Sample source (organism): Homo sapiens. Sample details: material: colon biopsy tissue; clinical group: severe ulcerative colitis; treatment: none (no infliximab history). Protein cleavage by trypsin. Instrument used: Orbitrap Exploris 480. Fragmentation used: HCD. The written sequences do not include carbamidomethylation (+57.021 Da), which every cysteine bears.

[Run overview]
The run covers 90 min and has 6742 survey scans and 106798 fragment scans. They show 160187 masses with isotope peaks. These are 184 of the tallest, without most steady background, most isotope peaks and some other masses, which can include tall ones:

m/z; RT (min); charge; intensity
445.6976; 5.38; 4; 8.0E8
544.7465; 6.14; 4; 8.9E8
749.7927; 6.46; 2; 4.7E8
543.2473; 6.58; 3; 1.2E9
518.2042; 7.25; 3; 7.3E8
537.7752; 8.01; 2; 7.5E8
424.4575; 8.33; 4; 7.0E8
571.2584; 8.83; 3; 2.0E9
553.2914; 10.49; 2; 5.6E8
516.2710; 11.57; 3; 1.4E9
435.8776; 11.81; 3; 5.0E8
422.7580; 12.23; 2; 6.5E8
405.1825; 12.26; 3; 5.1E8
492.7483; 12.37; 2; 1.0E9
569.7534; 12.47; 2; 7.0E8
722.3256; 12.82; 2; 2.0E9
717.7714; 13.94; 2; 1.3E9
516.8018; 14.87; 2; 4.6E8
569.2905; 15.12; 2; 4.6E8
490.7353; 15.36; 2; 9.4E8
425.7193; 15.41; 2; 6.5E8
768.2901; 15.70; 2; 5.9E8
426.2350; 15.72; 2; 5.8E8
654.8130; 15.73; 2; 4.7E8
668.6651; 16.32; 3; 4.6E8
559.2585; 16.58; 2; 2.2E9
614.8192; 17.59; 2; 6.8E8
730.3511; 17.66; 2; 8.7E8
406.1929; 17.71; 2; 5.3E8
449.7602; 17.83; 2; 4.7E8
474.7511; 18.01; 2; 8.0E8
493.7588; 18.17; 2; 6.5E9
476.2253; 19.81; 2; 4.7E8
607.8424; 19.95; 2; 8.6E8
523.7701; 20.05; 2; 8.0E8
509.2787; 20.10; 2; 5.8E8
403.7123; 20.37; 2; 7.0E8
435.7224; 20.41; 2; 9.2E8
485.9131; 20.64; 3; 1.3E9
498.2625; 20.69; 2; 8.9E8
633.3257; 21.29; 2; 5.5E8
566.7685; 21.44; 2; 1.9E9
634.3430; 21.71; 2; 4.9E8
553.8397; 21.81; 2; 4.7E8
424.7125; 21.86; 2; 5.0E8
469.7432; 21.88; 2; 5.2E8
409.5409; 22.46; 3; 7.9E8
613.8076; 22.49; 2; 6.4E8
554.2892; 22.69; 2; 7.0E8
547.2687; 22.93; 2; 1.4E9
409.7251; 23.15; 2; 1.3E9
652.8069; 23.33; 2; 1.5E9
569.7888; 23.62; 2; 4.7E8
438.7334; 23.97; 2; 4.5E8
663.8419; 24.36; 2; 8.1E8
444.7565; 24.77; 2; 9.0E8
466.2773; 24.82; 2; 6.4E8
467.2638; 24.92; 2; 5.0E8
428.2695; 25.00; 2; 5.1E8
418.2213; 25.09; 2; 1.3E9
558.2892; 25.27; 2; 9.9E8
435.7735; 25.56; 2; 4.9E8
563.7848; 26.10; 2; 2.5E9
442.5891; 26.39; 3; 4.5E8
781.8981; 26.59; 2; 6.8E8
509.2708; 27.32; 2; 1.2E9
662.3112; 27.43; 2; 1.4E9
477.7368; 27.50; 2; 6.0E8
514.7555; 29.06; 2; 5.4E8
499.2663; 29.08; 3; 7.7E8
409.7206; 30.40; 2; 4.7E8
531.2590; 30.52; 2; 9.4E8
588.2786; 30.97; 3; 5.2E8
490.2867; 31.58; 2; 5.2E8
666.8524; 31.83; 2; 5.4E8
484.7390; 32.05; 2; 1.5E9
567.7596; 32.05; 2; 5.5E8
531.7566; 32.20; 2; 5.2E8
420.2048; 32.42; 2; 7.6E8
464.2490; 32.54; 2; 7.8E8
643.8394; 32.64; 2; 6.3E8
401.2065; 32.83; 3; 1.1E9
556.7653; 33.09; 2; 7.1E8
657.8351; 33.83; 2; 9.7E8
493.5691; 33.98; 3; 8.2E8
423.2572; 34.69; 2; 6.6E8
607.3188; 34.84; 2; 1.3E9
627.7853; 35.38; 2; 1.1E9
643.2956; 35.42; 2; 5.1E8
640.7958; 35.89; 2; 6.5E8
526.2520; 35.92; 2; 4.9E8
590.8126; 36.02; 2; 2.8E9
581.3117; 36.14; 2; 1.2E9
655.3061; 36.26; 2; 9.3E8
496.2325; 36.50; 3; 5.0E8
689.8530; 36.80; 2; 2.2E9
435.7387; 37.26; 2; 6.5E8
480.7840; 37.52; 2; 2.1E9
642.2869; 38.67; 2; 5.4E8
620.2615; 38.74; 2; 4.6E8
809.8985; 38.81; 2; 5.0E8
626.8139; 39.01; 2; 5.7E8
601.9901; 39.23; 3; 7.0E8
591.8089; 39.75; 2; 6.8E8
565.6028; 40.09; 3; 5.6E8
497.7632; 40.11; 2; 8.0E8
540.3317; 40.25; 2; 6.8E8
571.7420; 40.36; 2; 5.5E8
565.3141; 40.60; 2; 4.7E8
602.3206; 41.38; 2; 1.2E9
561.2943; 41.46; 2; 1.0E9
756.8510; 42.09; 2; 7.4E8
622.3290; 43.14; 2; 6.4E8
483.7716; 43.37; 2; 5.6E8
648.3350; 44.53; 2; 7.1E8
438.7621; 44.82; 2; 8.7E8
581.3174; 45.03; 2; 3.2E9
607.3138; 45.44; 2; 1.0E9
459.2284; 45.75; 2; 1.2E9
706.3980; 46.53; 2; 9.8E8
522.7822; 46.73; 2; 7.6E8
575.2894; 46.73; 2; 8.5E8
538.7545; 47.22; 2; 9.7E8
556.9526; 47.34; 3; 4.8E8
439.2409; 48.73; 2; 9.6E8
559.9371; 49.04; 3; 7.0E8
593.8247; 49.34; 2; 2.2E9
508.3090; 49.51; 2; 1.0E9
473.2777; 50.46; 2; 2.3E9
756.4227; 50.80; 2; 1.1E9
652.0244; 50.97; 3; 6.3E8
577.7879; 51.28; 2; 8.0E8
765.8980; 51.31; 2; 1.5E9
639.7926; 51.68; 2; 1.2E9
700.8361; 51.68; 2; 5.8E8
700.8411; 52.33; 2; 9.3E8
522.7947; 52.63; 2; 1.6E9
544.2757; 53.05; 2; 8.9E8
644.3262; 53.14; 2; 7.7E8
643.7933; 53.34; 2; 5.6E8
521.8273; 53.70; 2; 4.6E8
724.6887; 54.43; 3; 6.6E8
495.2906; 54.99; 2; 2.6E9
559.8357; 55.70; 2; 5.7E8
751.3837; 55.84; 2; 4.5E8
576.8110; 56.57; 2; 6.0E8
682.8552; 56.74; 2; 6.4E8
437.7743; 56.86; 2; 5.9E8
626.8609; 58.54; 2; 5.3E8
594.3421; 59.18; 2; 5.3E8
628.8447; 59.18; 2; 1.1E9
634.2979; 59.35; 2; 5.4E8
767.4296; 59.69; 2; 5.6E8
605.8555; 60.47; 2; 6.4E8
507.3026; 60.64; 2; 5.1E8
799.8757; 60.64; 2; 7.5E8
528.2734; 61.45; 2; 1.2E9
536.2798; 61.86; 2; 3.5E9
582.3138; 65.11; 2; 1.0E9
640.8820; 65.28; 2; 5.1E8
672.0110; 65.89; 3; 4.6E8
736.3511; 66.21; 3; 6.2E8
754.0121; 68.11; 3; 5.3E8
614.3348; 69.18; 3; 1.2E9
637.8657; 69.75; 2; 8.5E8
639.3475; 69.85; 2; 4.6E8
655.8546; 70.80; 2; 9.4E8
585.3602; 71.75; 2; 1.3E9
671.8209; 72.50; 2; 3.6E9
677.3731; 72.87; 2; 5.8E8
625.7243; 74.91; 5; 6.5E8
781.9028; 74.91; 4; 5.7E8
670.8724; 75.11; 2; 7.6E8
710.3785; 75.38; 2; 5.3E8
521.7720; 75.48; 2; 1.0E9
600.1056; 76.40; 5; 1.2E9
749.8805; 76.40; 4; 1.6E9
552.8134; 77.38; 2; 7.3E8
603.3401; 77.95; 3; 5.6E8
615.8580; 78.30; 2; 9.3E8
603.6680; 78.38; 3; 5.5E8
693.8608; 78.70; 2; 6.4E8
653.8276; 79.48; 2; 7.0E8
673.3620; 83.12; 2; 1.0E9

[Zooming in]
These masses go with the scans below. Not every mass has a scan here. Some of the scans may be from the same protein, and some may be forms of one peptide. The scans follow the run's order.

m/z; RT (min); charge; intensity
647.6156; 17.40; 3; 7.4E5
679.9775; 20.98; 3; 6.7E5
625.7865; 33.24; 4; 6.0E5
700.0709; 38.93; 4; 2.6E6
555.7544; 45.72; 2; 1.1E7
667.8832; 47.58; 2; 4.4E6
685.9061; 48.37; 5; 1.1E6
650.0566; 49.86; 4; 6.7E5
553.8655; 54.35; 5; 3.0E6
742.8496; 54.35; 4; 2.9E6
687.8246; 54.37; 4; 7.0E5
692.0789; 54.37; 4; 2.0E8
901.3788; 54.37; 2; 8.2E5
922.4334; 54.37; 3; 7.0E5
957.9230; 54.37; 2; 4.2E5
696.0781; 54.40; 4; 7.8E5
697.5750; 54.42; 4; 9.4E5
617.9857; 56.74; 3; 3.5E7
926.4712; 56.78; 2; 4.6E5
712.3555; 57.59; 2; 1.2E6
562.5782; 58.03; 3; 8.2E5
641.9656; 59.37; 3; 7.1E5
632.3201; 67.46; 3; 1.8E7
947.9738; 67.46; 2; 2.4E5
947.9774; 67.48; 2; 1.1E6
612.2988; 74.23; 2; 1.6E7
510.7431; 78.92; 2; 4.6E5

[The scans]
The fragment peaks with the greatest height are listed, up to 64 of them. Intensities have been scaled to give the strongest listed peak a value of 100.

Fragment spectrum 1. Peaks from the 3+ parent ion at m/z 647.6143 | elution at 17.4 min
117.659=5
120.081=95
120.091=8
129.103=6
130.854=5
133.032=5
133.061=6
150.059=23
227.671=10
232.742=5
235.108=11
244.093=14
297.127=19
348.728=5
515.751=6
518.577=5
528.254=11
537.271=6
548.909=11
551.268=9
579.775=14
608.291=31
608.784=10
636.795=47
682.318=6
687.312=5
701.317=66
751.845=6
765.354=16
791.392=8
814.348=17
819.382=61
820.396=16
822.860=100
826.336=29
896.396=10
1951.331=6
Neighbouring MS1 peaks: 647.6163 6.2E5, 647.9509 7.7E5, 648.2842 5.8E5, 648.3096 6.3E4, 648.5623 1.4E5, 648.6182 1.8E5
Marked peaks: y1 = 150.059, y2 = 297.127, b4 = 528.254, b6 = 682.318, b7 = 819.382, b10++ = 515.751, b11++ = 551.268, b12++ = 579.775, b13++ = 608.291, b14++ = 636.795, b15++ = 701.317, b16++ = 765.354, b17++ = 822.860, b18++ = 896.396, b17-NH3++ = 814.348, a7 = 791.392, EN internal = 244.093, immonium F = 120.081
Top hit: RQENPGHPGGAGGGEQDFM - very strong
Protein: Amyloid beta A4 precursor protein-binding family B member 1-interacting protein (APBB1IP, Q7Z5R6)

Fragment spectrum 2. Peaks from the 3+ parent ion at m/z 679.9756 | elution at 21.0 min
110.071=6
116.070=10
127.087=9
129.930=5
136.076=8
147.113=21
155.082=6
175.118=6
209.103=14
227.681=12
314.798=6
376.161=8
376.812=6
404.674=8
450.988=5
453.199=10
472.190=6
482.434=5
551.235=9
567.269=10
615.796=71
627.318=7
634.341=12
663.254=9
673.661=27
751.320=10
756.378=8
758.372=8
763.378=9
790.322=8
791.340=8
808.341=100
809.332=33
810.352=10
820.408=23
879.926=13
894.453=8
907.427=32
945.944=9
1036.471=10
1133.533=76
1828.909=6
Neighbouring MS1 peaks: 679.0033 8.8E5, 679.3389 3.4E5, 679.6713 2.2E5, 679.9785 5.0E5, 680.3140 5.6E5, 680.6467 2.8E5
Marked peaks: y1 = 147.113, y6 = 634.341, y7 = 763.378, y8 = 820.408, y9 = 907.427, y10 = 1036.471, y11 = 1133.533, y11++ = 567.269, y12++ = 615.796, b2 = 209.103, b5 = 551.235, b7 = 751.320, b7++ = 376.161, b8 = 808.341, b8++ = 404.674, b9++ = 453.199, b6-NH3 = 663.254, b8-H2O = 790.322, GP-CO internal = 127.087, GP internal = 155.082, immonium H = 110.071
Top hit: AHPNMEAGPPESGESTDALK - very strong
Protein: Caspase-4 (CASP4, P49662)

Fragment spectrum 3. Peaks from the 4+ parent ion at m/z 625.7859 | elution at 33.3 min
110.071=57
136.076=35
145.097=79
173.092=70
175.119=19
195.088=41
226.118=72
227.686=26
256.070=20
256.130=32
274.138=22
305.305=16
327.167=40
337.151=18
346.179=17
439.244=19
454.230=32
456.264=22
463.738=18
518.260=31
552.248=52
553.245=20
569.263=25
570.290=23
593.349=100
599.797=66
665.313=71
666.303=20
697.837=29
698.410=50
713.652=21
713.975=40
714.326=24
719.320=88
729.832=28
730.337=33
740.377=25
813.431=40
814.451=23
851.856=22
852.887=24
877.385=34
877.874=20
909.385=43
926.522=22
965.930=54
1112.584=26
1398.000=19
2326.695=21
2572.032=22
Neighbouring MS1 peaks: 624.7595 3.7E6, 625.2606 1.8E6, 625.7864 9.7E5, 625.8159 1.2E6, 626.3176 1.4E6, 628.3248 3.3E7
Marked peaks: y1 = 175.119, y5 = 593.349, y6 = 740.377, y9++ = 518.260, y10++ = 599.797, y11++ = 665.313, y12++ = 729.832, y14++ = 851.856, y15++ = 909.385, y16++ = 965.930, y18+++ = 719.320, b2 = 173.092, b3 = 274.138, b6 = 570.290, y12-CH4SO++ = 697.837, y15-CH4SO++ = 877.385, b3-H2O = 256.130, b4-H2O = 327.167, a2 = 145.097, PQ internal = 226.118, PQLD internal = 454.230, immonium H = 110.071, immonium Y = 136.076, y12++ 13C = 730.337
Top hit: TATAPQLDDEEMYSAHM[+15.9949]PAHLR - strong
Protein: Marginal zone B- and B1-cell-specific protein (MZB1, Q8WU39)

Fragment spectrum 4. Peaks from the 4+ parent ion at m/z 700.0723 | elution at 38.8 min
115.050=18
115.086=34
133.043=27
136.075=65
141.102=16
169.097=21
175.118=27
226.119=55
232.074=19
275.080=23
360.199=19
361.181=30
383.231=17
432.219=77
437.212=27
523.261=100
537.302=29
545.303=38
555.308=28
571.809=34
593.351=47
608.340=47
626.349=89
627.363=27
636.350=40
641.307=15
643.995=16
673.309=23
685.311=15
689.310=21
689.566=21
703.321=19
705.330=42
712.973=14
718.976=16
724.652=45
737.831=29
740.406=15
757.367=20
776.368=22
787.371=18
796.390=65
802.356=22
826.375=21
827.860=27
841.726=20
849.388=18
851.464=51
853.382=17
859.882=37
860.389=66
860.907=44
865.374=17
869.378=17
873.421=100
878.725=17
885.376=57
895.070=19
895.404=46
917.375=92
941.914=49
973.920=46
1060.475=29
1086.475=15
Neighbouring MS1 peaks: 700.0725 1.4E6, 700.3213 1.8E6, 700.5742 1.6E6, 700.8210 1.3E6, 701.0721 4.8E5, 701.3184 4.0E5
Marked peaks: y1 = 175.118, y5 = 593.351, y11++ = 673.309, y12++ = 737.831, y13++ = 802.356, y15++ = 917.375, y16++ = 973.920, y18++ = 1086.475, y18+++ = 724.652, b2 = 169.097, b4 = 383.231, b6 = 555.308, b7 = 626.349, b9 = 851.464, y11-CH4SO++ = 641.307, y15-CH4SO++ = 885.376, y16-CH4SO++ = 941.914, b6-H2O = 537.302, b7-H2O = 608.340, a2 = 141.102, immonium Y = 136.075
Top hit: APLTATAPQLDDEEM[+15.9949]YSAHM[+15.9949]PAHLR - strong
Protein: Marginal zone B- and B1-cell-specific protein (MZB1, Q8WU39)

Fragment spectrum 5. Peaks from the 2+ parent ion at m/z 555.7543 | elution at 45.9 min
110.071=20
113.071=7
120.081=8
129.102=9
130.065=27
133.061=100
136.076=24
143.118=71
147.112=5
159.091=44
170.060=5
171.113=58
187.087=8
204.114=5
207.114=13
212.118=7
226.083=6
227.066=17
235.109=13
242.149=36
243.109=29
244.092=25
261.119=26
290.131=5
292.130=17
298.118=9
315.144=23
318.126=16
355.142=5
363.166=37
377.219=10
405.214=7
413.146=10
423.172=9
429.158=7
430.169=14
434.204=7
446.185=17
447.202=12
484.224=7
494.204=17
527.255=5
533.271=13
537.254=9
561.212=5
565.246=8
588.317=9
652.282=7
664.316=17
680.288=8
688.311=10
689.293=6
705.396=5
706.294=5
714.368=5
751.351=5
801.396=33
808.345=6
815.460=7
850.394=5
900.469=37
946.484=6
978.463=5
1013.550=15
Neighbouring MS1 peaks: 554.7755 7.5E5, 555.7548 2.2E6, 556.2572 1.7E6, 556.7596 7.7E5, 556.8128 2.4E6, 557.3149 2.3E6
Marked peaks: y1 = 133.061, y2 = 261.119, y3 = 447.202, y5 = 706.294, b2 = 171.113, b3 = 242.149, b4 = 405.214, b5 = 533.271, b6 = 664.316, b7 = 850.394, b8 = 978.463, y2-H2O = 243.109, y2-NH3 = 244.092, y3-NH3 = 430.169, y4-NH3 = 561.212, a2 = 143.118, a4 = 377.219, AY-CO internal = 207.114, AY internal = 235.109, MW-CO internal = 290.131, YQ internal = 292.130, WQ internal = 315.144, MW internal = 318.126, AYQ internal = 363.166, YQM internal = 423.172, QMW internal = 446.185, AYQM internal = 494.204, immonium Y = 136.076, immonium W = 159.091
Top hit: AVAYQMWQN - very strong
Protein: Marginal zone B- and B1-cell-specific protein (MZB1, Q8WU39)

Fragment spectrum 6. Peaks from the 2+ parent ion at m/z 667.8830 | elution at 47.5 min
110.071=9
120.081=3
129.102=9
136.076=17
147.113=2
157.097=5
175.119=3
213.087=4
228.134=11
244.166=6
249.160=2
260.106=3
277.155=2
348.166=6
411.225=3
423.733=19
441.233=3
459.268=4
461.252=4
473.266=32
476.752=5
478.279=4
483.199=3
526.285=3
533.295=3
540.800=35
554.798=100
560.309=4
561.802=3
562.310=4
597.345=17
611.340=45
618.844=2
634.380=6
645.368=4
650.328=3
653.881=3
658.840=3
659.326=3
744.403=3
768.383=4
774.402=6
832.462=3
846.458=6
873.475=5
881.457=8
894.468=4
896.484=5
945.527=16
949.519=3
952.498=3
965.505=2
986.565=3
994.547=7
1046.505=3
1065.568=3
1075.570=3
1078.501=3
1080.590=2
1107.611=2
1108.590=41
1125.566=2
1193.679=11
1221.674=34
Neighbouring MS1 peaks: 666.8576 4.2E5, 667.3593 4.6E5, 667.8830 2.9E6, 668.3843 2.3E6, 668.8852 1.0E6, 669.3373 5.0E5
Marked peaks: none
Top hit: no reliable match

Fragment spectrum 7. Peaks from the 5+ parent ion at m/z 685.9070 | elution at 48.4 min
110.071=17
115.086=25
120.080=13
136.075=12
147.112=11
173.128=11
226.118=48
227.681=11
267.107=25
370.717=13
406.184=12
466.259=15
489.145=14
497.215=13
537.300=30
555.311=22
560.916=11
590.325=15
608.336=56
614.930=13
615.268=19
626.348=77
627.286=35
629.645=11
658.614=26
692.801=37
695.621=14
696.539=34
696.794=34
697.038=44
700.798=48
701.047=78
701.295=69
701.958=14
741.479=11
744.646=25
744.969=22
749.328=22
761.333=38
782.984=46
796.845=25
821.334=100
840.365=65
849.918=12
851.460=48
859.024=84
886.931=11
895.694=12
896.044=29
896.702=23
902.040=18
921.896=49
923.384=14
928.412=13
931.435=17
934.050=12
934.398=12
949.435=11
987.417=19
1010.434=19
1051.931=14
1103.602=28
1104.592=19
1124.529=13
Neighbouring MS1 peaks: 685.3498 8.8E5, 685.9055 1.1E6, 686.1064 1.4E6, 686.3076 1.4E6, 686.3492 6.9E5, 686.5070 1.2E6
Marked peaks: y3 = 406.184, y10++ = 627.286, y11++ = 692.801, y12++ = 761.333, y13++ = 796.845, y14++ = 840.365, y15++ = 921.896, y15+++ = 614.930, y16++ = 987.417, y16+++ = 658.614, y17++ = 1051.931, y18+++ = 744.646, y19+++ = 782.984, y20+++ = 821.334, y21+++ = 859.024, y23+++ = 934.050, b6 = 555.311, b7 = 626.348, b9 = 851.460, b6-H2O = 537.300, b7-H2O = 608.336, PQ internal = 226.118, DDEE internal = 489.145, immonium H = 110.071, immonium Y = 136.075, y15+++ 13C = 615.268
Top hit: APLTATAPQLDDEEMYSAHMP[+15.9949]AHLRCD[-18.0106]ACR - very weak
Protein: Marginal zone B- and B1-cell-specific protein (MZB1, Q8WU39), if the peptide is right

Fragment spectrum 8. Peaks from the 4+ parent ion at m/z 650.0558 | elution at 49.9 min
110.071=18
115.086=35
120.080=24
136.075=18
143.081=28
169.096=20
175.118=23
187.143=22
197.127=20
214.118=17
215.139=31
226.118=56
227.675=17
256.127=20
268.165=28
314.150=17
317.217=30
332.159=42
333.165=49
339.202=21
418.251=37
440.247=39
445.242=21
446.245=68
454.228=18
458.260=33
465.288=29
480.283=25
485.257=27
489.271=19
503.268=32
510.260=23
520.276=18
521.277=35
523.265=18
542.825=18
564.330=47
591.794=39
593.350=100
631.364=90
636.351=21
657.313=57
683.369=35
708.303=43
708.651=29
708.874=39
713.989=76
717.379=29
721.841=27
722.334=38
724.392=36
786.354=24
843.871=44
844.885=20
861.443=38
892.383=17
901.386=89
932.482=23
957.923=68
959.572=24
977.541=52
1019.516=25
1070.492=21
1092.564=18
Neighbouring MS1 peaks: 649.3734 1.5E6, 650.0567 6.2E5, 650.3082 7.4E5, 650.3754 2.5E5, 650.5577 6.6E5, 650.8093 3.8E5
Relative to scan 3, the neutral mass is about 97.08 Da heavier. The peaks in common include scan 3's y1 and y5. Shifted by that mass, divided by the ion's charge: that scan's y15++ to 957.923 (y16++ here).
Marked peaks: y1 = 175.118, y5 = 593.350, y6 = 724.392, y7 = 861.443, y8 = 932.482, y9 = 1019.516, y9++ = 510.260, y10++ = 591.794, y11++ = 657.313, y12++ = 721.841, y13++ = 786.354, y14++ = 843.871, y15++ = 901.386, y16++ = 957.923, y18++ = 1070.492, y18+++ = 713.989, b2 = 215.139, b5 = 458.260, b7 = 683.369, y15-H2O++ = 892.383, b2-H2O = 197.127, b3-H2O = 268.165, b5-H2O = 440.247, a2 = 187.143, AP internal = 169.096, PQ internal = 226.118, PQL internal = 339.202, PQLD internal = 454.228, immonium H = 110.071, immonium Y = 136.075
Top hit: LTATAPQLDDEEMYSAHMPAHLR - very strong
Protein: Marginal zone B- and B1-cell-specific protein (MZB1, Q8WU39)

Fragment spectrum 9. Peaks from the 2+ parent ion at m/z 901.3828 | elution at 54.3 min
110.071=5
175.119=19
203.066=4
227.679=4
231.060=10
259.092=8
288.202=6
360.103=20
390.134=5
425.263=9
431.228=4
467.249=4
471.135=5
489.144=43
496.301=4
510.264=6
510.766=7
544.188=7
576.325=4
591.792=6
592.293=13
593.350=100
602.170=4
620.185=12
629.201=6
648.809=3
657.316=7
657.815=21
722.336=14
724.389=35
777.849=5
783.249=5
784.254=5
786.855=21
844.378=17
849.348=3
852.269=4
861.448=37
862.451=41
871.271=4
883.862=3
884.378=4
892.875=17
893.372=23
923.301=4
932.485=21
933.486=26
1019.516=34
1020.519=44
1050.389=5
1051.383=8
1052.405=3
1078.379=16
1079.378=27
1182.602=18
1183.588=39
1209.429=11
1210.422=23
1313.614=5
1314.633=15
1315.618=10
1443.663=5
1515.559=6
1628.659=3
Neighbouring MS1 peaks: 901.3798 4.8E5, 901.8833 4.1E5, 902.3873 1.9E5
Against scan 8, the neutral mass is about 795.44 Da lighter. Recurring here: that scan's y5, y6, y7, y8, y9, y9++, y10++ and y11++.
Marked peaks: y1 = 175.119, y2 = 288.202, y3 = 425.263, y4 = 496.301, y5 = 593.350, y6 = 724.389, y7 = 861.448, y7++ = 431.228, y8 = 932.485, y9 = 1019.516, y9++ = 510.264, y10++ = 591.792, y11 = 1313.614, y11++ = 657.316, b2 = 231.060, b3 = 360.103, b4 = 489.144, b5 = 620.185, b6 = 783.249, b9 = 1078.379, y5-NH3 = 576.325, y13-NH3++ = 777.849, b4-H2O = 471.135, b5-H2O = 602.170, b7-H2O = 852.269, b8-H2O = 923.301, a2 = 203.066, precursor-NH3++ = 892.875, EE internal = 259.092, EEM internal = 390.134, immonium H = 110.071, y9++ 13C = 510.766, y7 13C = 862.451, precursor-NH3++ 13C = 893.372
Top hit: DDEEMYSAHMPAHLR - very strong
Protein: Marginal zone B- and B1-cell-specific protein (MZB1, Q8WU39)

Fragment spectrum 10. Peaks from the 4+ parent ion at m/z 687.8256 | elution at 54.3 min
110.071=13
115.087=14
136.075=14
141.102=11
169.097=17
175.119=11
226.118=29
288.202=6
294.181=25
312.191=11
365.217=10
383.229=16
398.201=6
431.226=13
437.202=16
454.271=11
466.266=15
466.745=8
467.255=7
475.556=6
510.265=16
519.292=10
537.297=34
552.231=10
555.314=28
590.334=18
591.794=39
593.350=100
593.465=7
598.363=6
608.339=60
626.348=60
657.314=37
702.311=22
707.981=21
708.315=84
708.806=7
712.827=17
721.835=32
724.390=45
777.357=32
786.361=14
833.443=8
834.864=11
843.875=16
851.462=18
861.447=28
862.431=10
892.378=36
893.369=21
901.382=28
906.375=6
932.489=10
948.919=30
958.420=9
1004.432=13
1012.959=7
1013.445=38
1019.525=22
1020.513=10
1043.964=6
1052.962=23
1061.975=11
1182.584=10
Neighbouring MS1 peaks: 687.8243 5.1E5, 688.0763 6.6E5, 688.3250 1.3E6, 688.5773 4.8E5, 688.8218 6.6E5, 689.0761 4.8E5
Compared with scan 4, this peptide measures about 48.99 Da lighter. The peaks in common include that scan's b2, b4, b6, b7, y1 and y5. Shifted by that mass, divided by the ion's charge: scan 4's y18++ to 1061.975, y18+++ to 708.315.
Marked peaks: y1 = 175.119, y2 = 288.202, y5 = 593.350, y6 = 724.390, y7 = 861.447, y7++ = 431.226, y8 = 932.489, y8++ = 466.745, y9 = 1019.525, y9++ = 510.265, y10 = 1182.584, y10++ = 591.794, y11++ = 657.314, y12++ = 721.835, y13++ = 786.361, y14++ = 843.875, y15++ = 901.382, y17++ = 1013.445, y18++ = 1061.975, y18+++ = 708.315, b2 = 169.097, b4 = 383.229, b5 = 454.271, b6 = 555.314, b7 = 626.348, b19++ = 1012.959, y12-H2O++ = 712.827, y13-H2O++ = 777.357, y14-H2O++ = 834.864, y15-H2O++ = 892.378, y16-H2O++ = 948.919, y18-H2O++ = 1052.962, b4-H2O = 365.217, b6-H2O = 537.297, b7-H2O = 608.339, b19-NH3++ = 1004.432, a2 = 141.102, PLT-H2O internal = 294.181, PLT internal = 312.191, PQ[-17.0265]LD internal = 437.202, PQ[-17.0265]LDD internal = 552.231, immonium H = 110.071, immonium Y = 136.075
Top hit: APLTATAPQ[-17.0265]LDDEEMYSAHMPAHLR - moderate
Protein: Marginal zone B- and B1-cell-specific protein (MZB1, Q8WU39), if the peptide is right

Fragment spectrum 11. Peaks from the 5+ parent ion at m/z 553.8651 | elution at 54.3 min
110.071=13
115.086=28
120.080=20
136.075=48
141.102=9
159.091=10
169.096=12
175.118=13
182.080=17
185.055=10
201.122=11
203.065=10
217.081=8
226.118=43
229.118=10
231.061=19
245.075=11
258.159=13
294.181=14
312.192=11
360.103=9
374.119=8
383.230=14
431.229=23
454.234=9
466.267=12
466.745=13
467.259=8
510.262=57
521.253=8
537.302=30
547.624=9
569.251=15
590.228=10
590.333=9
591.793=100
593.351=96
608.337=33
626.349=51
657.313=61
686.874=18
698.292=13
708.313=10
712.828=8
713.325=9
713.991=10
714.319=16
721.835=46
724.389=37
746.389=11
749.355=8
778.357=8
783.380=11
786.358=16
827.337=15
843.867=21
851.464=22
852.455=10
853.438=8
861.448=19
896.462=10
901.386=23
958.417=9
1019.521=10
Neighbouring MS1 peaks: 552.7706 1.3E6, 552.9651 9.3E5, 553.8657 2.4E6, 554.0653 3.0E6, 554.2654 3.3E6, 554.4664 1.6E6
Against scan 4, this peptide measures about 31.97 Da lighter. The peaks in common include that scan's b2, b4, b7, b9, y1 and y5. Moved by the same mass, divided by the ion's charge: scan 4's y11++ to 657.313, y12++ to 721.835, y13++ to 786.358, y15++ to 901.386, y18+++ to 713.991.
Marked peaks: y1 = 175.118, y5 = 593.351, y6 = 724.389, y7 = 861.448, y7++ = 431.229, y8++ = 466.745, y9 = 1019.521, y9++ = 510.262, y10++ = 591.793, y11++ = 657.313, y12++ = 721.835, y13++ = 786.358, y14++ = 843.867, y15++ = 901.386, y18+++ = 713.991, b2 = 169.096, b4 = 383.230, b7 = 626.349, b9 = 851.464, y12-H2O++ = 712.828, y12-NH3++ = 713.325, b6-H2O = 537.302, b7-H2O = 608.337, a2 = 141.102, LD-CO internal = 201.122, DD-CO internal = 203.065, DE-CO internal = 217.081, PQ internal = 226.118, LD internal = 229.118, DD internal = 231.061, DE internal = 245.075, PLT-H2O internal = 294.181, PLT internal = 312.192, DDE internal = 360.103, DEE internal = 374.119, PQLDD internal = 569.251, PQLDDE internal = 698.292, immonium H = 110.071, immonium Y = 136.075, y18+++ 13C = 714.319
Top hit: APLTATAPQLDDEEMYSAHMPAHLR - very strong
Protein: Marginal zone B- and B1-cell-specific protein (MZB1, Q8WU39)

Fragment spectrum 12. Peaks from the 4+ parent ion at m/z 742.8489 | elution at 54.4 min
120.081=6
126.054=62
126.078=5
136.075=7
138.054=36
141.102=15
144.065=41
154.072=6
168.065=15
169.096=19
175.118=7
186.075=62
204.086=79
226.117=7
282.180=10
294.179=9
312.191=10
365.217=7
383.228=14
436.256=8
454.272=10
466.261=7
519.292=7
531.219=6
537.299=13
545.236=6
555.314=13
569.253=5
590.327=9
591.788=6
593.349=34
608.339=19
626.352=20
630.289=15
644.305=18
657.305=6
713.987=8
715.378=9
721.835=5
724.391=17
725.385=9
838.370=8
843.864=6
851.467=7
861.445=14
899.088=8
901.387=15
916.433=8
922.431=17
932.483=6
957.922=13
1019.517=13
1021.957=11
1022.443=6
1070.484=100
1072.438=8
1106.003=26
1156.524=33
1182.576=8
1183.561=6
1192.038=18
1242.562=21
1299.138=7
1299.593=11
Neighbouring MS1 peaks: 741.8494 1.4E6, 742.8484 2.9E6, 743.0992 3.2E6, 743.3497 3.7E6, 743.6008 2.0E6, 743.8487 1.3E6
Marked peaks: y1 = 175.118, y5 = 593.349, y6 = 724.391, y7 = 861.445, y8 = 932.483, y9 = 1019.517, y10 = 1182.576, y10++ = 591.788, y11++ = 657.305, y12++ = 721.835, y14++ = 843.864, y15++ = 901.387, y16++ = 957.922, y17++ = 1021.957, y18++ = 1070.484, y18+++ = 713.987, y19++ = 1106.003, y20++ = 1156.524, y21++ = 1192.038, y22++ = 1242.562, b2 = 169.096, b3 = 282.180, b4 = 383.228, b5 = 454.272, b6 = 555.314, b7 = 626.352, b9 = 851.467, b4-H2O = 365.217, b5-H2O = 436.256, b6-H2O = 537.299, b7-H2O = 608.339, a2 = 141.102, oxonium HexNAc fragment = 138.054, oxonium HexNAc fragment = 144.065, oxonium HexNAc-2H2O = 168.065, oxonium HexNAc-H2O = 186.075, oxonium HexNAc = 204.086, Y0+++ = 922.431, PQ internal = 226.117, PLT-H2O internal = 294.179, PLT internal = 312.191, PQLDD internal = 569.253, immonium Y = 136.075
Top hit: APLTATAPQLDDEEMYSAHMPAHLR, carrying O-linked sugar of composition HexNAc1 (+203.079 Da) at an undetermined site - strong
Protein: Marginal zone B- and B1-cell-specific protein (MZB1, Q8WU39)

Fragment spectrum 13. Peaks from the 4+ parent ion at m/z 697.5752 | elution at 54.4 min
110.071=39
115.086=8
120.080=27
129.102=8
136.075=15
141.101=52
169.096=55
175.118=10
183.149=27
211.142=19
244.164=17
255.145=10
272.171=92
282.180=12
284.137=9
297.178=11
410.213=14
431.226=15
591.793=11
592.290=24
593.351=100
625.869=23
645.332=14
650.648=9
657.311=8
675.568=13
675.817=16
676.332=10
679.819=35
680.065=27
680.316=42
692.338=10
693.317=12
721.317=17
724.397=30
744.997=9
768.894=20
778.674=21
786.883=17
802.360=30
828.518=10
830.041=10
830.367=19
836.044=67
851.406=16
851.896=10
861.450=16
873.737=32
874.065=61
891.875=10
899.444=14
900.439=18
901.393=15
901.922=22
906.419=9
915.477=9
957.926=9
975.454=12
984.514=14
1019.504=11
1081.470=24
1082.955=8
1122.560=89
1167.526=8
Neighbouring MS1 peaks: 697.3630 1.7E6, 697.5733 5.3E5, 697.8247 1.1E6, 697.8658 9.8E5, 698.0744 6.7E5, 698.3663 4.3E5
Marked peaks: none
Top hit: none found

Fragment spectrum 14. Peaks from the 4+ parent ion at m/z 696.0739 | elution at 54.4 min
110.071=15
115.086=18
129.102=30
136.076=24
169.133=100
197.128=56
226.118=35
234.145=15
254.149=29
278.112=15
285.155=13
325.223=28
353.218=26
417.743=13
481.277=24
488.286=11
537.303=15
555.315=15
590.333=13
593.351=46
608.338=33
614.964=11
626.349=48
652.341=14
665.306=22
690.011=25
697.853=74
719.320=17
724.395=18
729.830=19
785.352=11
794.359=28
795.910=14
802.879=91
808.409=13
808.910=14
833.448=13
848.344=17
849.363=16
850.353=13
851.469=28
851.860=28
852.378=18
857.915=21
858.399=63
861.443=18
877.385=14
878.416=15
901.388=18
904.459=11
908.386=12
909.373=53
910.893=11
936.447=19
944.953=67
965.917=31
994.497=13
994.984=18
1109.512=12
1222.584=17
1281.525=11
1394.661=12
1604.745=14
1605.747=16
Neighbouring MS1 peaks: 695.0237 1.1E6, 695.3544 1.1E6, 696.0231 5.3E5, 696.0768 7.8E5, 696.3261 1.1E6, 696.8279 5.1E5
Against scan 4, this peptide measures about 15.99 Da lighter. Shared peaks include that scan's b6, b7, b9 and y5. Shifted by that mass, divided by the ion's charge: that scan's y11++ to 665.306, y12++ to 729.830, y13++ to 794.359, y15++ to 909.373, y16++ to 965.917.
Marked peaks: y5 = 593.351, y6 = 724.395, y7 = 861.443, y11++ = 665.306, y12++ = 729.830, y13++ = 794.359, y14++ = 851.860, y15++ = 909.373, y16++ = 965.917, y18+++ = 719.320, b6 = 555.315, b7 = 626.349, b9 = 851.469, y12-CH4SO = 1394.661, y13-H2O++ = 785.352, y15-CH4SO++ = 877.385, b6-H2O = 537.303, b7-H2O = 608.338, b9-H2O = 833.448, immonium H = 110.071, immonium Y = 136.076
Top hit: APLTATAPQLDDEEM[+15.9949]YSAHMPAHLR - strong
Protein: Marginal zone B- and B1-cell-specific protein (MZB1, Q8WU39)

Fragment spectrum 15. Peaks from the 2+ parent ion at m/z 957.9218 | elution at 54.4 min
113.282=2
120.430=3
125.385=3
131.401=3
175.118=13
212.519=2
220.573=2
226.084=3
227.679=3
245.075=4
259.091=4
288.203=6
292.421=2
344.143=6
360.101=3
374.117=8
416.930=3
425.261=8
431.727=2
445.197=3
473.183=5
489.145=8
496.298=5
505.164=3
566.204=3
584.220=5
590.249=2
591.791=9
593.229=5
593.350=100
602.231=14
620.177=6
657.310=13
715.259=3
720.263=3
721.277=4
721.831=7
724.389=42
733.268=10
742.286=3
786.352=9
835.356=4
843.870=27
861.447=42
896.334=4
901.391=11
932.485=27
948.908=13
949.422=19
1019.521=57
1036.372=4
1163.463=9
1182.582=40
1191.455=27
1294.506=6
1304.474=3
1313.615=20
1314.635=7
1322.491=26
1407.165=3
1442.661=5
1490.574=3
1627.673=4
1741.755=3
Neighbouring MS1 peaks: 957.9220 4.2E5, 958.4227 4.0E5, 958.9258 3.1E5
Relative to scan 9, the neutral mass is about 113.08 Da heavier. The two peak together, so the shorter may have broken off the longer in the ion source. Recurring here: scan 9's y5, y6, y7, y8, y9, y10++, y11 and y11++. Moved by the same mass: scan 9's b2 to 344.143 (b3 here), b3 to 473.183 (b4 here), b4 to 602.231 (b5 here), b5 to 733.268 (b6 here), b6 to 896.334 (b7 here).
Marked peaks: y1 = 175.118, y2 = 288.203, y3 = 425.261, y4 = 496.298, y5 = 593.350, y6 = 724.389, y7 = 861.447, y8 = 932.485, y9 = 1019.521, y10 = 1182.582, y10++ = 591.791, y11 = 1313.615, y11++ = 657.310, y12 = 1442.661, y12++ = 721.831, y13++ = 786.352, y14++ = 843.870, y15++ = 901.391, b3 = 344.143, b4 = 473.183, b5 = 602.231, b6 = 733.268, b7 = 896.334, b10 = 1191.455, b11 = 1322.491, b13 = 1490.574, y14-NH3++ = 835.356, b5-H2O = 584.220, b6-H2O = 715.259, b11-H2O = 1304.474, a10 = 1163.463, a11 = 1294.506, precursor-H2O++ = 948.908, precursor-NH3++ = 949.422, DE internal = 245.075, EE internal = 259.091, DDE internal = 360.101, DEE internal = 374.117, DDEE internal = 489.145
Top hit: LDDEEMYSAHMPAHLR - very strong
Protein: Marginal zone B- and B1-cell-specific protein (MZB1, Q8WU39)

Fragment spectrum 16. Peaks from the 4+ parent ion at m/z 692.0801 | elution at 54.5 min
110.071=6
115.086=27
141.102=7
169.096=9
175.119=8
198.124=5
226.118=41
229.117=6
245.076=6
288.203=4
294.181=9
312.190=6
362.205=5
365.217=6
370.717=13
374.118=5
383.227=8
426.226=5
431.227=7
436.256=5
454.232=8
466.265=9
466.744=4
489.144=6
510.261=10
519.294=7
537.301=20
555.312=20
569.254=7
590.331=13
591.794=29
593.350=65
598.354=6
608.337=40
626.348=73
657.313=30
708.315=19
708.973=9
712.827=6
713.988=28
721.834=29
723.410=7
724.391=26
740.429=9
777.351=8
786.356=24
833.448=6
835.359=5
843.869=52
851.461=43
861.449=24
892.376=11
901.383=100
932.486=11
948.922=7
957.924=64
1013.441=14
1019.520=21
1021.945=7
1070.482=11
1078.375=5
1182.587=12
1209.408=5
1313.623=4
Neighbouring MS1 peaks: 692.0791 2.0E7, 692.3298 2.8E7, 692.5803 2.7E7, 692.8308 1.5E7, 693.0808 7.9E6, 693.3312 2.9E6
Same neutral mass as scan 11, at another charge and at about the same time. The peaks in common include that scan's y9++, y10++, y11++, y12++, y13++, y14++, y15++ and y18+++.
Marked peaks: y1 = 175.119, y2 = 288.203, y5 = 593.350, y6 = 724.391, y7 = 861.449, y7++ = 431.227, y8 = 932.486, y8++ = 466.744, y9 = 1019.520, y9++ = 510.261, y10 = 1182.587, y10++ = 591.794, y11 = 1313.623, y11++ = 657.313, y12++ = 721.834, y13++ = 786.356, y14++ = 843.869, y15++ = 901.383, y16++ = 957.924, y17++ = 1021.945, y18++ = 1070.482, y18+++ = 713.988, b2 = 169.096, b4 = 383.227, b6 = 555.312, b7 = 626.348, b9 = 851.461, y12-H2O++ = 712.827, y13-H2O++ = 777.351, y14-NH3++ = 835.359, y15-H2O++ = 892.376, y16-H2O++ = 948.922, y17-NH3++ = 1013.441, b4-H2O = 365.217, b5-H2O = 436.256, b6-H2O = 537.301, b7-H2O = 608.337, b9-H2O = 833.448, a2 = 141.102, a7 = 598.354, PQ-CO internal = 198.124, PQ internal = 226.118, LD internal = 229.117, DE internal = 245.076, PLT-H2O internal = 294.181, PLT internal = 312.190, DEE internal = 374.118, PQLD internal = 454.232, DDEE internal = 489.144, PQLDD internal = 569.254, immonium H = 110.071
Top hit: APLTATAPQLDDEEMYSAHMPAHLR - strong
Protein: Marginal zone B- and B1-cell-specific protein (MZB1, Q8WU39)

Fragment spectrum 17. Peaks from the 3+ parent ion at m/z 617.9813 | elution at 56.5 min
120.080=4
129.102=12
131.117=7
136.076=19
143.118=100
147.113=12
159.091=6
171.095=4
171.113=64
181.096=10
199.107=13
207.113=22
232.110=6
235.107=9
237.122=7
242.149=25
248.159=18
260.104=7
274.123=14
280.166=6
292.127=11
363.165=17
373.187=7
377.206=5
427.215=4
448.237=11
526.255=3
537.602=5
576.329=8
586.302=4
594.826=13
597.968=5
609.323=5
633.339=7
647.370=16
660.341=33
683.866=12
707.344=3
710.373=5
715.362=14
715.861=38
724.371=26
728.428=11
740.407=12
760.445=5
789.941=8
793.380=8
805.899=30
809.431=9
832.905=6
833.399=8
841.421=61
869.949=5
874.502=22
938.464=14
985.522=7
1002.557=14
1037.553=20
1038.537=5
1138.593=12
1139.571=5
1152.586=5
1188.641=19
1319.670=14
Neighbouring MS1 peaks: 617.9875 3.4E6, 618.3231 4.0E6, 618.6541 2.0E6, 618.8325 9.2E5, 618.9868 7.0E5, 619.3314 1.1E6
Relative to scan 5, the neutral mass is about 741.43 Da heavier. The peaks in common include that scan's b2 and b3. Moved by the same mass: that scan's y1 to 874.502 (y8 here), y2 to 1002.557 (y9 here), y3 to 1188.641 (y10 here).
Marked peaks: y1 = 147.113, y2 = 248.159, y3 = 377.206, y4 = 448.237, y5 = 576.329, y6 = 647.370, y7 = 760.445, y8 = 874.502, y9 = 1002.557, y10 = 1188.641, y10++ = 594.826, y11 = 1319.670, y11++ = 660.341, y12++ = 724.371, y13++ = 805.899, y13+++ = 537.602, y14++ = 841.421, b2 = 171.113, b3 = 242.149, y1-H2O = 129.102, y9-NH3 = 985.522, y10-NH3++ = 586.302, y12-H2O++ = 715.362, y12-NH3++ = 715.861, y14-NH3++ = 832.905, a2 = 143.118, AY-CO internal = 207.113, QM-CO internal = 232.110, AY internal = 235.107, QM internal = 260.104, YQ internal = 292.127, AYQ internal = 363.165, immonium Y = 136.076, immonium W = 159.091
Top hit: AVAYQMWQNLAKAETK - very strong
Protein: Marginal zone B- and B1-cell-specific protein (MZB1, Q8WU39)

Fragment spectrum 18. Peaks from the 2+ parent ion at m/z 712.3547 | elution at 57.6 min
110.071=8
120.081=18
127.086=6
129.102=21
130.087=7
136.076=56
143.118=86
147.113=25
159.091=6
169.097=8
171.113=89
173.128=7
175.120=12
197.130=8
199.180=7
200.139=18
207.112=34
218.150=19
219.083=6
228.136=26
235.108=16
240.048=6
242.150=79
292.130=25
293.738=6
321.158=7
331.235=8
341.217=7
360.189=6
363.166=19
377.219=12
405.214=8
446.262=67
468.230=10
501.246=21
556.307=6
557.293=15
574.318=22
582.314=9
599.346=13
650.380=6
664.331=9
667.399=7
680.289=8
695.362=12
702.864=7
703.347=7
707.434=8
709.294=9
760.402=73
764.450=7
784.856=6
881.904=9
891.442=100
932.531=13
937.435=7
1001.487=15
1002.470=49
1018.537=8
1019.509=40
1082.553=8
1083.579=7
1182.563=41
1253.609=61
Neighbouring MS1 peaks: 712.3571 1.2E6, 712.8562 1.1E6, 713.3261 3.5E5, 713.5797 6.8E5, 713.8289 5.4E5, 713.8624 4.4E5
Against scan 5, this peptide measures about 313.20 Da heavier. Recurring here: that scan's b2, b3 and b4. Shifted by that mass: that scan's y1 to 446.262 (y4 here), y2 to 574.318 (y5 here), y3 to 760.402 (y6 here), y5 to 1019.509 (y8 here).
Marked peaks: y1 = 147.113, y2 = 218.150, y3 = 331.235, y4 = 446.262, y5 = 574.318, y6 = 760.402, y7 = 891.442, y8 = 1019.509, y9 = 1182.563, y10 = 1253.609, b2 = 171.113, b3 = 242.150, b4 = 405.214, y1-H2O = 129.102, y1-NH3 = 130.087, y2-H2O = 200.139, y5-NH3 = 557.293, y8-NH3 = 1002.470, a2 = 143.118, a4 = 377.219, precursor-H2O++ = 703.347, AY-CO internal = 207.112, AY internal = 235.108, YQ internal = 292.130, AYQ internal = 363.166, immonium Y = 136.076, immonium W = 159.091
Top hit: AVAYQMWQN[+0.9840]LAK - very strong
Protein: Marginal zone B- and B1-cell-specific protein (MZB1, Q8WU39)

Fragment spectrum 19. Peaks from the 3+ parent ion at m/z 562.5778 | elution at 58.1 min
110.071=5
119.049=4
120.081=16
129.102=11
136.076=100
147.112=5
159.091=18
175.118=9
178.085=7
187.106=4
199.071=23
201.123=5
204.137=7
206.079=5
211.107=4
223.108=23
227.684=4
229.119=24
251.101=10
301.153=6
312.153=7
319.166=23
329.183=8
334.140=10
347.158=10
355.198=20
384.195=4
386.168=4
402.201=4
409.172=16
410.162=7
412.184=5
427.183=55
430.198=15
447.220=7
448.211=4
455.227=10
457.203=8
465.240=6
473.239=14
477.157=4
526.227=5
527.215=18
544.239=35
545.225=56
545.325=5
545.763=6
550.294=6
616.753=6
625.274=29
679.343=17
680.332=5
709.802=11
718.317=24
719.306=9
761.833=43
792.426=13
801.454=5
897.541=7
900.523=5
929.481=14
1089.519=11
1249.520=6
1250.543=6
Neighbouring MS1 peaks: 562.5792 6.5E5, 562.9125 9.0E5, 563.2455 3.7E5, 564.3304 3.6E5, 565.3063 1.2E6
Marked peaks: y1 = 175.118, y4 = 550.294, y5 = 679.343, y6 = 792.426, y7 = 929.481, y7++ = 465.240, y8 = 1089.519, y9++ = 625.274, y10++ = 718.317, y11++ = 761.833, b2 = 251.101, y9-NH3++ = 616.753, y10-NH3++ = 709.802, a2 = 223.108, EV-CO internal = 201.123, EV-H2O internal = 211.107, EV internal = 229.119, immonium H = 110.071, immonium F = 120.081, immonium Y = 136.076, immonium W = 159.091
Top hit: YSWCCHLEEVFR - very strong
Protein: Caspase-4 (CASP4, P49662)

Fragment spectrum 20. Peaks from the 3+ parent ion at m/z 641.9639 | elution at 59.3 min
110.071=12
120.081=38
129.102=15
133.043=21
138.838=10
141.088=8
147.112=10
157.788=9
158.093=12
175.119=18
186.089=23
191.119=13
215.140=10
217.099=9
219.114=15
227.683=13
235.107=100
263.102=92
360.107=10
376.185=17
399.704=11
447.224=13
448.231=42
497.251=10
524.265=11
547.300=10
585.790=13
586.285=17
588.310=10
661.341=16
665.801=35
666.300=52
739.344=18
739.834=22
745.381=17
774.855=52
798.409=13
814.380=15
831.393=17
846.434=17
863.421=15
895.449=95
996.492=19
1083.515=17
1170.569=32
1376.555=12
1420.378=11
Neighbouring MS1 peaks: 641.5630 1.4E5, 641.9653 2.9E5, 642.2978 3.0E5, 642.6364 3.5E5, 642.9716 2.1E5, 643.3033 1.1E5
Marked peaks: y1 = 175.119, y3 = 448.231, y4 = 547.300, y5 = 661.341, y6 = 798.409, y6++ = 399.704, y7 = 895.449, y8 = 996.492, y9 = 1083.515, y10 = 1170.569, y10++ = 585.790, y11++ = 665.801, y12++ = 739.344, y13++ = 774.855, y14++ = 831.393, b2 = 263.102, b3 = 376.185, b4 = 447.224, y1-NH3 = 158.093, a2 = 235.107, AF-CO internal = 191.119, AF internal = 219.114, immonium H = 110.071, immonium F = 120.081, immonium C(cam) = 133.043, y11++ 13C = 666.300
Top hit: DFIAFCSSTPHNVSWR - very strong
Protein: Caspase-4 (CASP4, P49662) (or a close relative)

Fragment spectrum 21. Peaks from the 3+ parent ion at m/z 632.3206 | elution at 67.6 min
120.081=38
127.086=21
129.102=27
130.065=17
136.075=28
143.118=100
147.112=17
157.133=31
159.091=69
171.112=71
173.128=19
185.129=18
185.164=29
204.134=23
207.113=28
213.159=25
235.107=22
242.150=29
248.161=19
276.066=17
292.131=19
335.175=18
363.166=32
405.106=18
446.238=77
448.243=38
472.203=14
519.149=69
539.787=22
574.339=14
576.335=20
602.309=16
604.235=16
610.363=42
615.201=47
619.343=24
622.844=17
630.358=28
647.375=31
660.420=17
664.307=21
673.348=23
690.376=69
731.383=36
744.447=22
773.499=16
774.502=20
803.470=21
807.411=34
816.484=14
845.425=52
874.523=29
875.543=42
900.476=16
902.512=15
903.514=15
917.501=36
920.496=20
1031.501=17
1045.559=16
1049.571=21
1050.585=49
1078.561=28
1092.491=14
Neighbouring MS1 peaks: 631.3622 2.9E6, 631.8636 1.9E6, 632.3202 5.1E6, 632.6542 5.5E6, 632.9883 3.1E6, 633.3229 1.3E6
Compared with scan 17, this peptide measures about 43.02 Da heavier. Recurring here: scan 17's b2, b3, y1, y2 and y4. Moved by the same mass: that scan's y5 to 619.343, y6 to 690.376, y7 to 803.470, y8 to 917.501, y9 to 1045.559.
Marked peaks: y1 = 147.112, y2 = 248.161, y4 = 448.243, y5 = 619.343, y6 = 690.376, y7 = 803.470, y8 = 917.501, y9 = 1045.559, b2 = 171.112, b3 = 242.150, b6 = 664.307, b9 = 1092.491, y1-H2O = 129.102, y5-NH3 = 602.309, y6-NH3 = 673.348, y8-NH3 = 900.476, a2 = 143.118, AYQ internal = 363.166, immonium Y = 136.075, immonium W = 159.091
Top hit: AVAYQMWQNLAK[+43.0058]AETK - strong
Protein: Marginal zone B- and B1-cell-specific protein (MZB1, Q8WU39)

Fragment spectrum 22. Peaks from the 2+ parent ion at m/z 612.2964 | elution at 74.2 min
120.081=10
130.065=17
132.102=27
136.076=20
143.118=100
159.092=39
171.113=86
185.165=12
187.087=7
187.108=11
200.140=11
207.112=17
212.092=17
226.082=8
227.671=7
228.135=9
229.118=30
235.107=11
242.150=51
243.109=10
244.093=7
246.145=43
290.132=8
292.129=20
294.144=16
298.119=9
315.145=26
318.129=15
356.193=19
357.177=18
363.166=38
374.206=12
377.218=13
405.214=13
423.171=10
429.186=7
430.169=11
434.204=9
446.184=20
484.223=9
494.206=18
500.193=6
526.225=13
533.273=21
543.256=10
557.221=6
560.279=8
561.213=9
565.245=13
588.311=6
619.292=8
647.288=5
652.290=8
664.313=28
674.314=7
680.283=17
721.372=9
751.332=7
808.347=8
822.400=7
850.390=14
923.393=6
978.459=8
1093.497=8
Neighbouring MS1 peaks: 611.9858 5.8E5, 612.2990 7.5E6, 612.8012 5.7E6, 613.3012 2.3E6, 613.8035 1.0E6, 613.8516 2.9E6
Relative to scan 5, this peptide measures about 113.08 Da heavier. Recurring here: scan 5's b2, b3, b4, b5, b6, b7 and b8. Shifted by that mass: scan 5's y1 to 246.145 (y2 here), y2 to 374.206 (y3 here), y3 to 560.279 (y4 here).
Marked peaks: y1 = 132.102, y2 = 246.145, y3 = 374.206, y4 = 560.279, b2 = 171.113, b3 = 242.150, b4 = 405.214, b5 = 533.273, b6 = 664.313, b7 = 850.390, b8 = 978.459, y2-H2O = 228.135, y2-NH3 = 229.118, y3-H2O = 356.193, y3-NH3 = 357.177, y4-NH3 = 543.256, b6-NH3 = 647.288, a2 = 143.118, a4 = 377.218, a7 = 822.400, AY-CO internal = 207.112, AY internal = 235.107, QN internal = 243.109, MW-CO internal = 290.132, YQ internal = 292.129, WQ internal = 315.145, MW internal = 318.129, AYQ internal = 363.166, YQM internal = 423.171, WQN internal = 429.186, QMW internal = 446.184, AYQM internal = 494.206, immonium Y = 136.076, immonium W = 159.092
Top hit: AVAYQMWQNL - very strong
Protein: Marginal zone B- and B1-cell-specific protein (MZB1, Q8WU39)

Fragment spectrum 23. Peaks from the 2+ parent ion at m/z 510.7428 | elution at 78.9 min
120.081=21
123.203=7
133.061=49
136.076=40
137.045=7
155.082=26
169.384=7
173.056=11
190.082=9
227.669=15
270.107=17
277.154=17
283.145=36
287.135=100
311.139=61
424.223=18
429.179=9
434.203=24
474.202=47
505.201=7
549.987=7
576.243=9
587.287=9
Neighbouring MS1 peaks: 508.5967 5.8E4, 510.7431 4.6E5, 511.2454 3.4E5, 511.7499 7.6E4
Marked peaks: y1 = 133.061, y2 = 190.082, y3 = 287.135, y4 = 434.203, b2 = 311.139, b3 = 474.202, b4 = 587.287, y2-NH3 = 173.056, y3-NH3 = 270.107, a2 = 283.145, PG internal = 155.082, YL internal = 277.154, FYL internal = 424.223, immonium F = 120.081, immonium Y = 136.076
Top hit: YFYLFPGN - very strong
Protein: Caspase-4 (CASP4, P49662) (or a close relative)

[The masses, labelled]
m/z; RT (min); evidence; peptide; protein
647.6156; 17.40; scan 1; RQENPGHPGGAGGGEQDFM; APBB1IP
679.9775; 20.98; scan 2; AHPNMEAGPPESGESTDALK; CASP4
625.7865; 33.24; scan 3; TATAPQLDDEEMYSAHM[+15.9949]PAHLR; MZB1
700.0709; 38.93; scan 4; APLTATAPQLDDEEM[+15.9949]YSAHM[+15.9949]PAHLR; MZB1
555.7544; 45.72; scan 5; AVAYQMWQN; MZB1
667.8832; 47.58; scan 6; unknown; -
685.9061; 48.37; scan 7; APLTATAPQLDDEEMYSAHMP[+15.9949]AHLRCD[-18.0106]ACR (only a guess); MZB1, if the peptide is right
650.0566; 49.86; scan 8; LTATAPQLDDEEMYSAHMPAHLR; MZB1
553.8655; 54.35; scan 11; APLTATAPQLDDEEMYSAHMPAHLR; MZB1
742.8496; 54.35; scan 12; APLTATAPQLDDEEMYSAHMPAHLR plus O-linked sugar of composition HexNAc1 (+203.079 Da), site not determined; MZB1
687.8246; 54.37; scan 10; APLTATAPQ[-17.0265]LDDEEMYSAHMPAHLR (uncertain); MZB1, if the peptide is right
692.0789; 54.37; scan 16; APLTATAPQLDDEEMYSAHMPAHLR; MZB1
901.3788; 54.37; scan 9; DDEEMYSAHMPAHLR; MZB1
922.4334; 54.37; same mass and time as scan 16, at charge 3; APLTATAPQLDDEEMYSAHMPAHLR; MZB1
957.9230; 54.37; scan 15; LDDEEMYSAHMPAHLR; MZB1
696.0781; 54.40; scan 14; APLTATAPQLDDEEM[+15.9949]YSAHMPAHLR; MZB1
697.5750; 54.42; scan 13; unknown; -
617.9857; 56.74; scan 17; AVAYQMWQNLAKAETK; MZB1
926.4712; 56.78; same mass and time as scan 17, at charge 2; AVAYQMWQNLAKAETK; MZB1
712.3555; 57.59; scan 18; AVAYQMWQN[+0.9840]LAK; MZB1
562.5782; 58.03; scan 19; YSWCCHLEEVFR; CASP4
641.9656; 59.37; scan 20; DFIAFCSSTPHNVSWR; CASP4 (or a close relative)
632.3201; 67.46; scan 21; AVAYQMWQNLAK[+43.0058]AETK; MZB1
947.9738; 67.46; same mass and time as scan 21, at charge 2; AVAYQMWQNLAK[+43.0058]AETK; MZB1
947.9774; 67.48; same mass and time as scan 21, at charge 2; AVAYQMWQNLAK[+43.0058]AETK; MZB1
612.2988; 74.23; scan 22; AVAYQMWQNL; MZB1
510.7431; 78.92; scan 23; YFYLFPGN; CASP4 (or a close relative)

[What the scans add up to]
- Scans 2, 19, 20 and 23: 4 peptides of Caspase-4 (CASP4, P49662). These scans cover residues 88-107, 299-314, 333-344 and 370-377 of its 377 residues. 2 of the peptides could also come from a close relative.
- Scans 3, 4, 5, 8, 9, 11, 12, 14, 15, 16, 17, 18, 21 and 22: 9 peptides of Marginal zone B- and B1-cell-specific protein (MZB1, Q8WU39). These scans cover residues 25-49 and 55-70 of its 189 residues. Scans 7 and 10 may belong here too.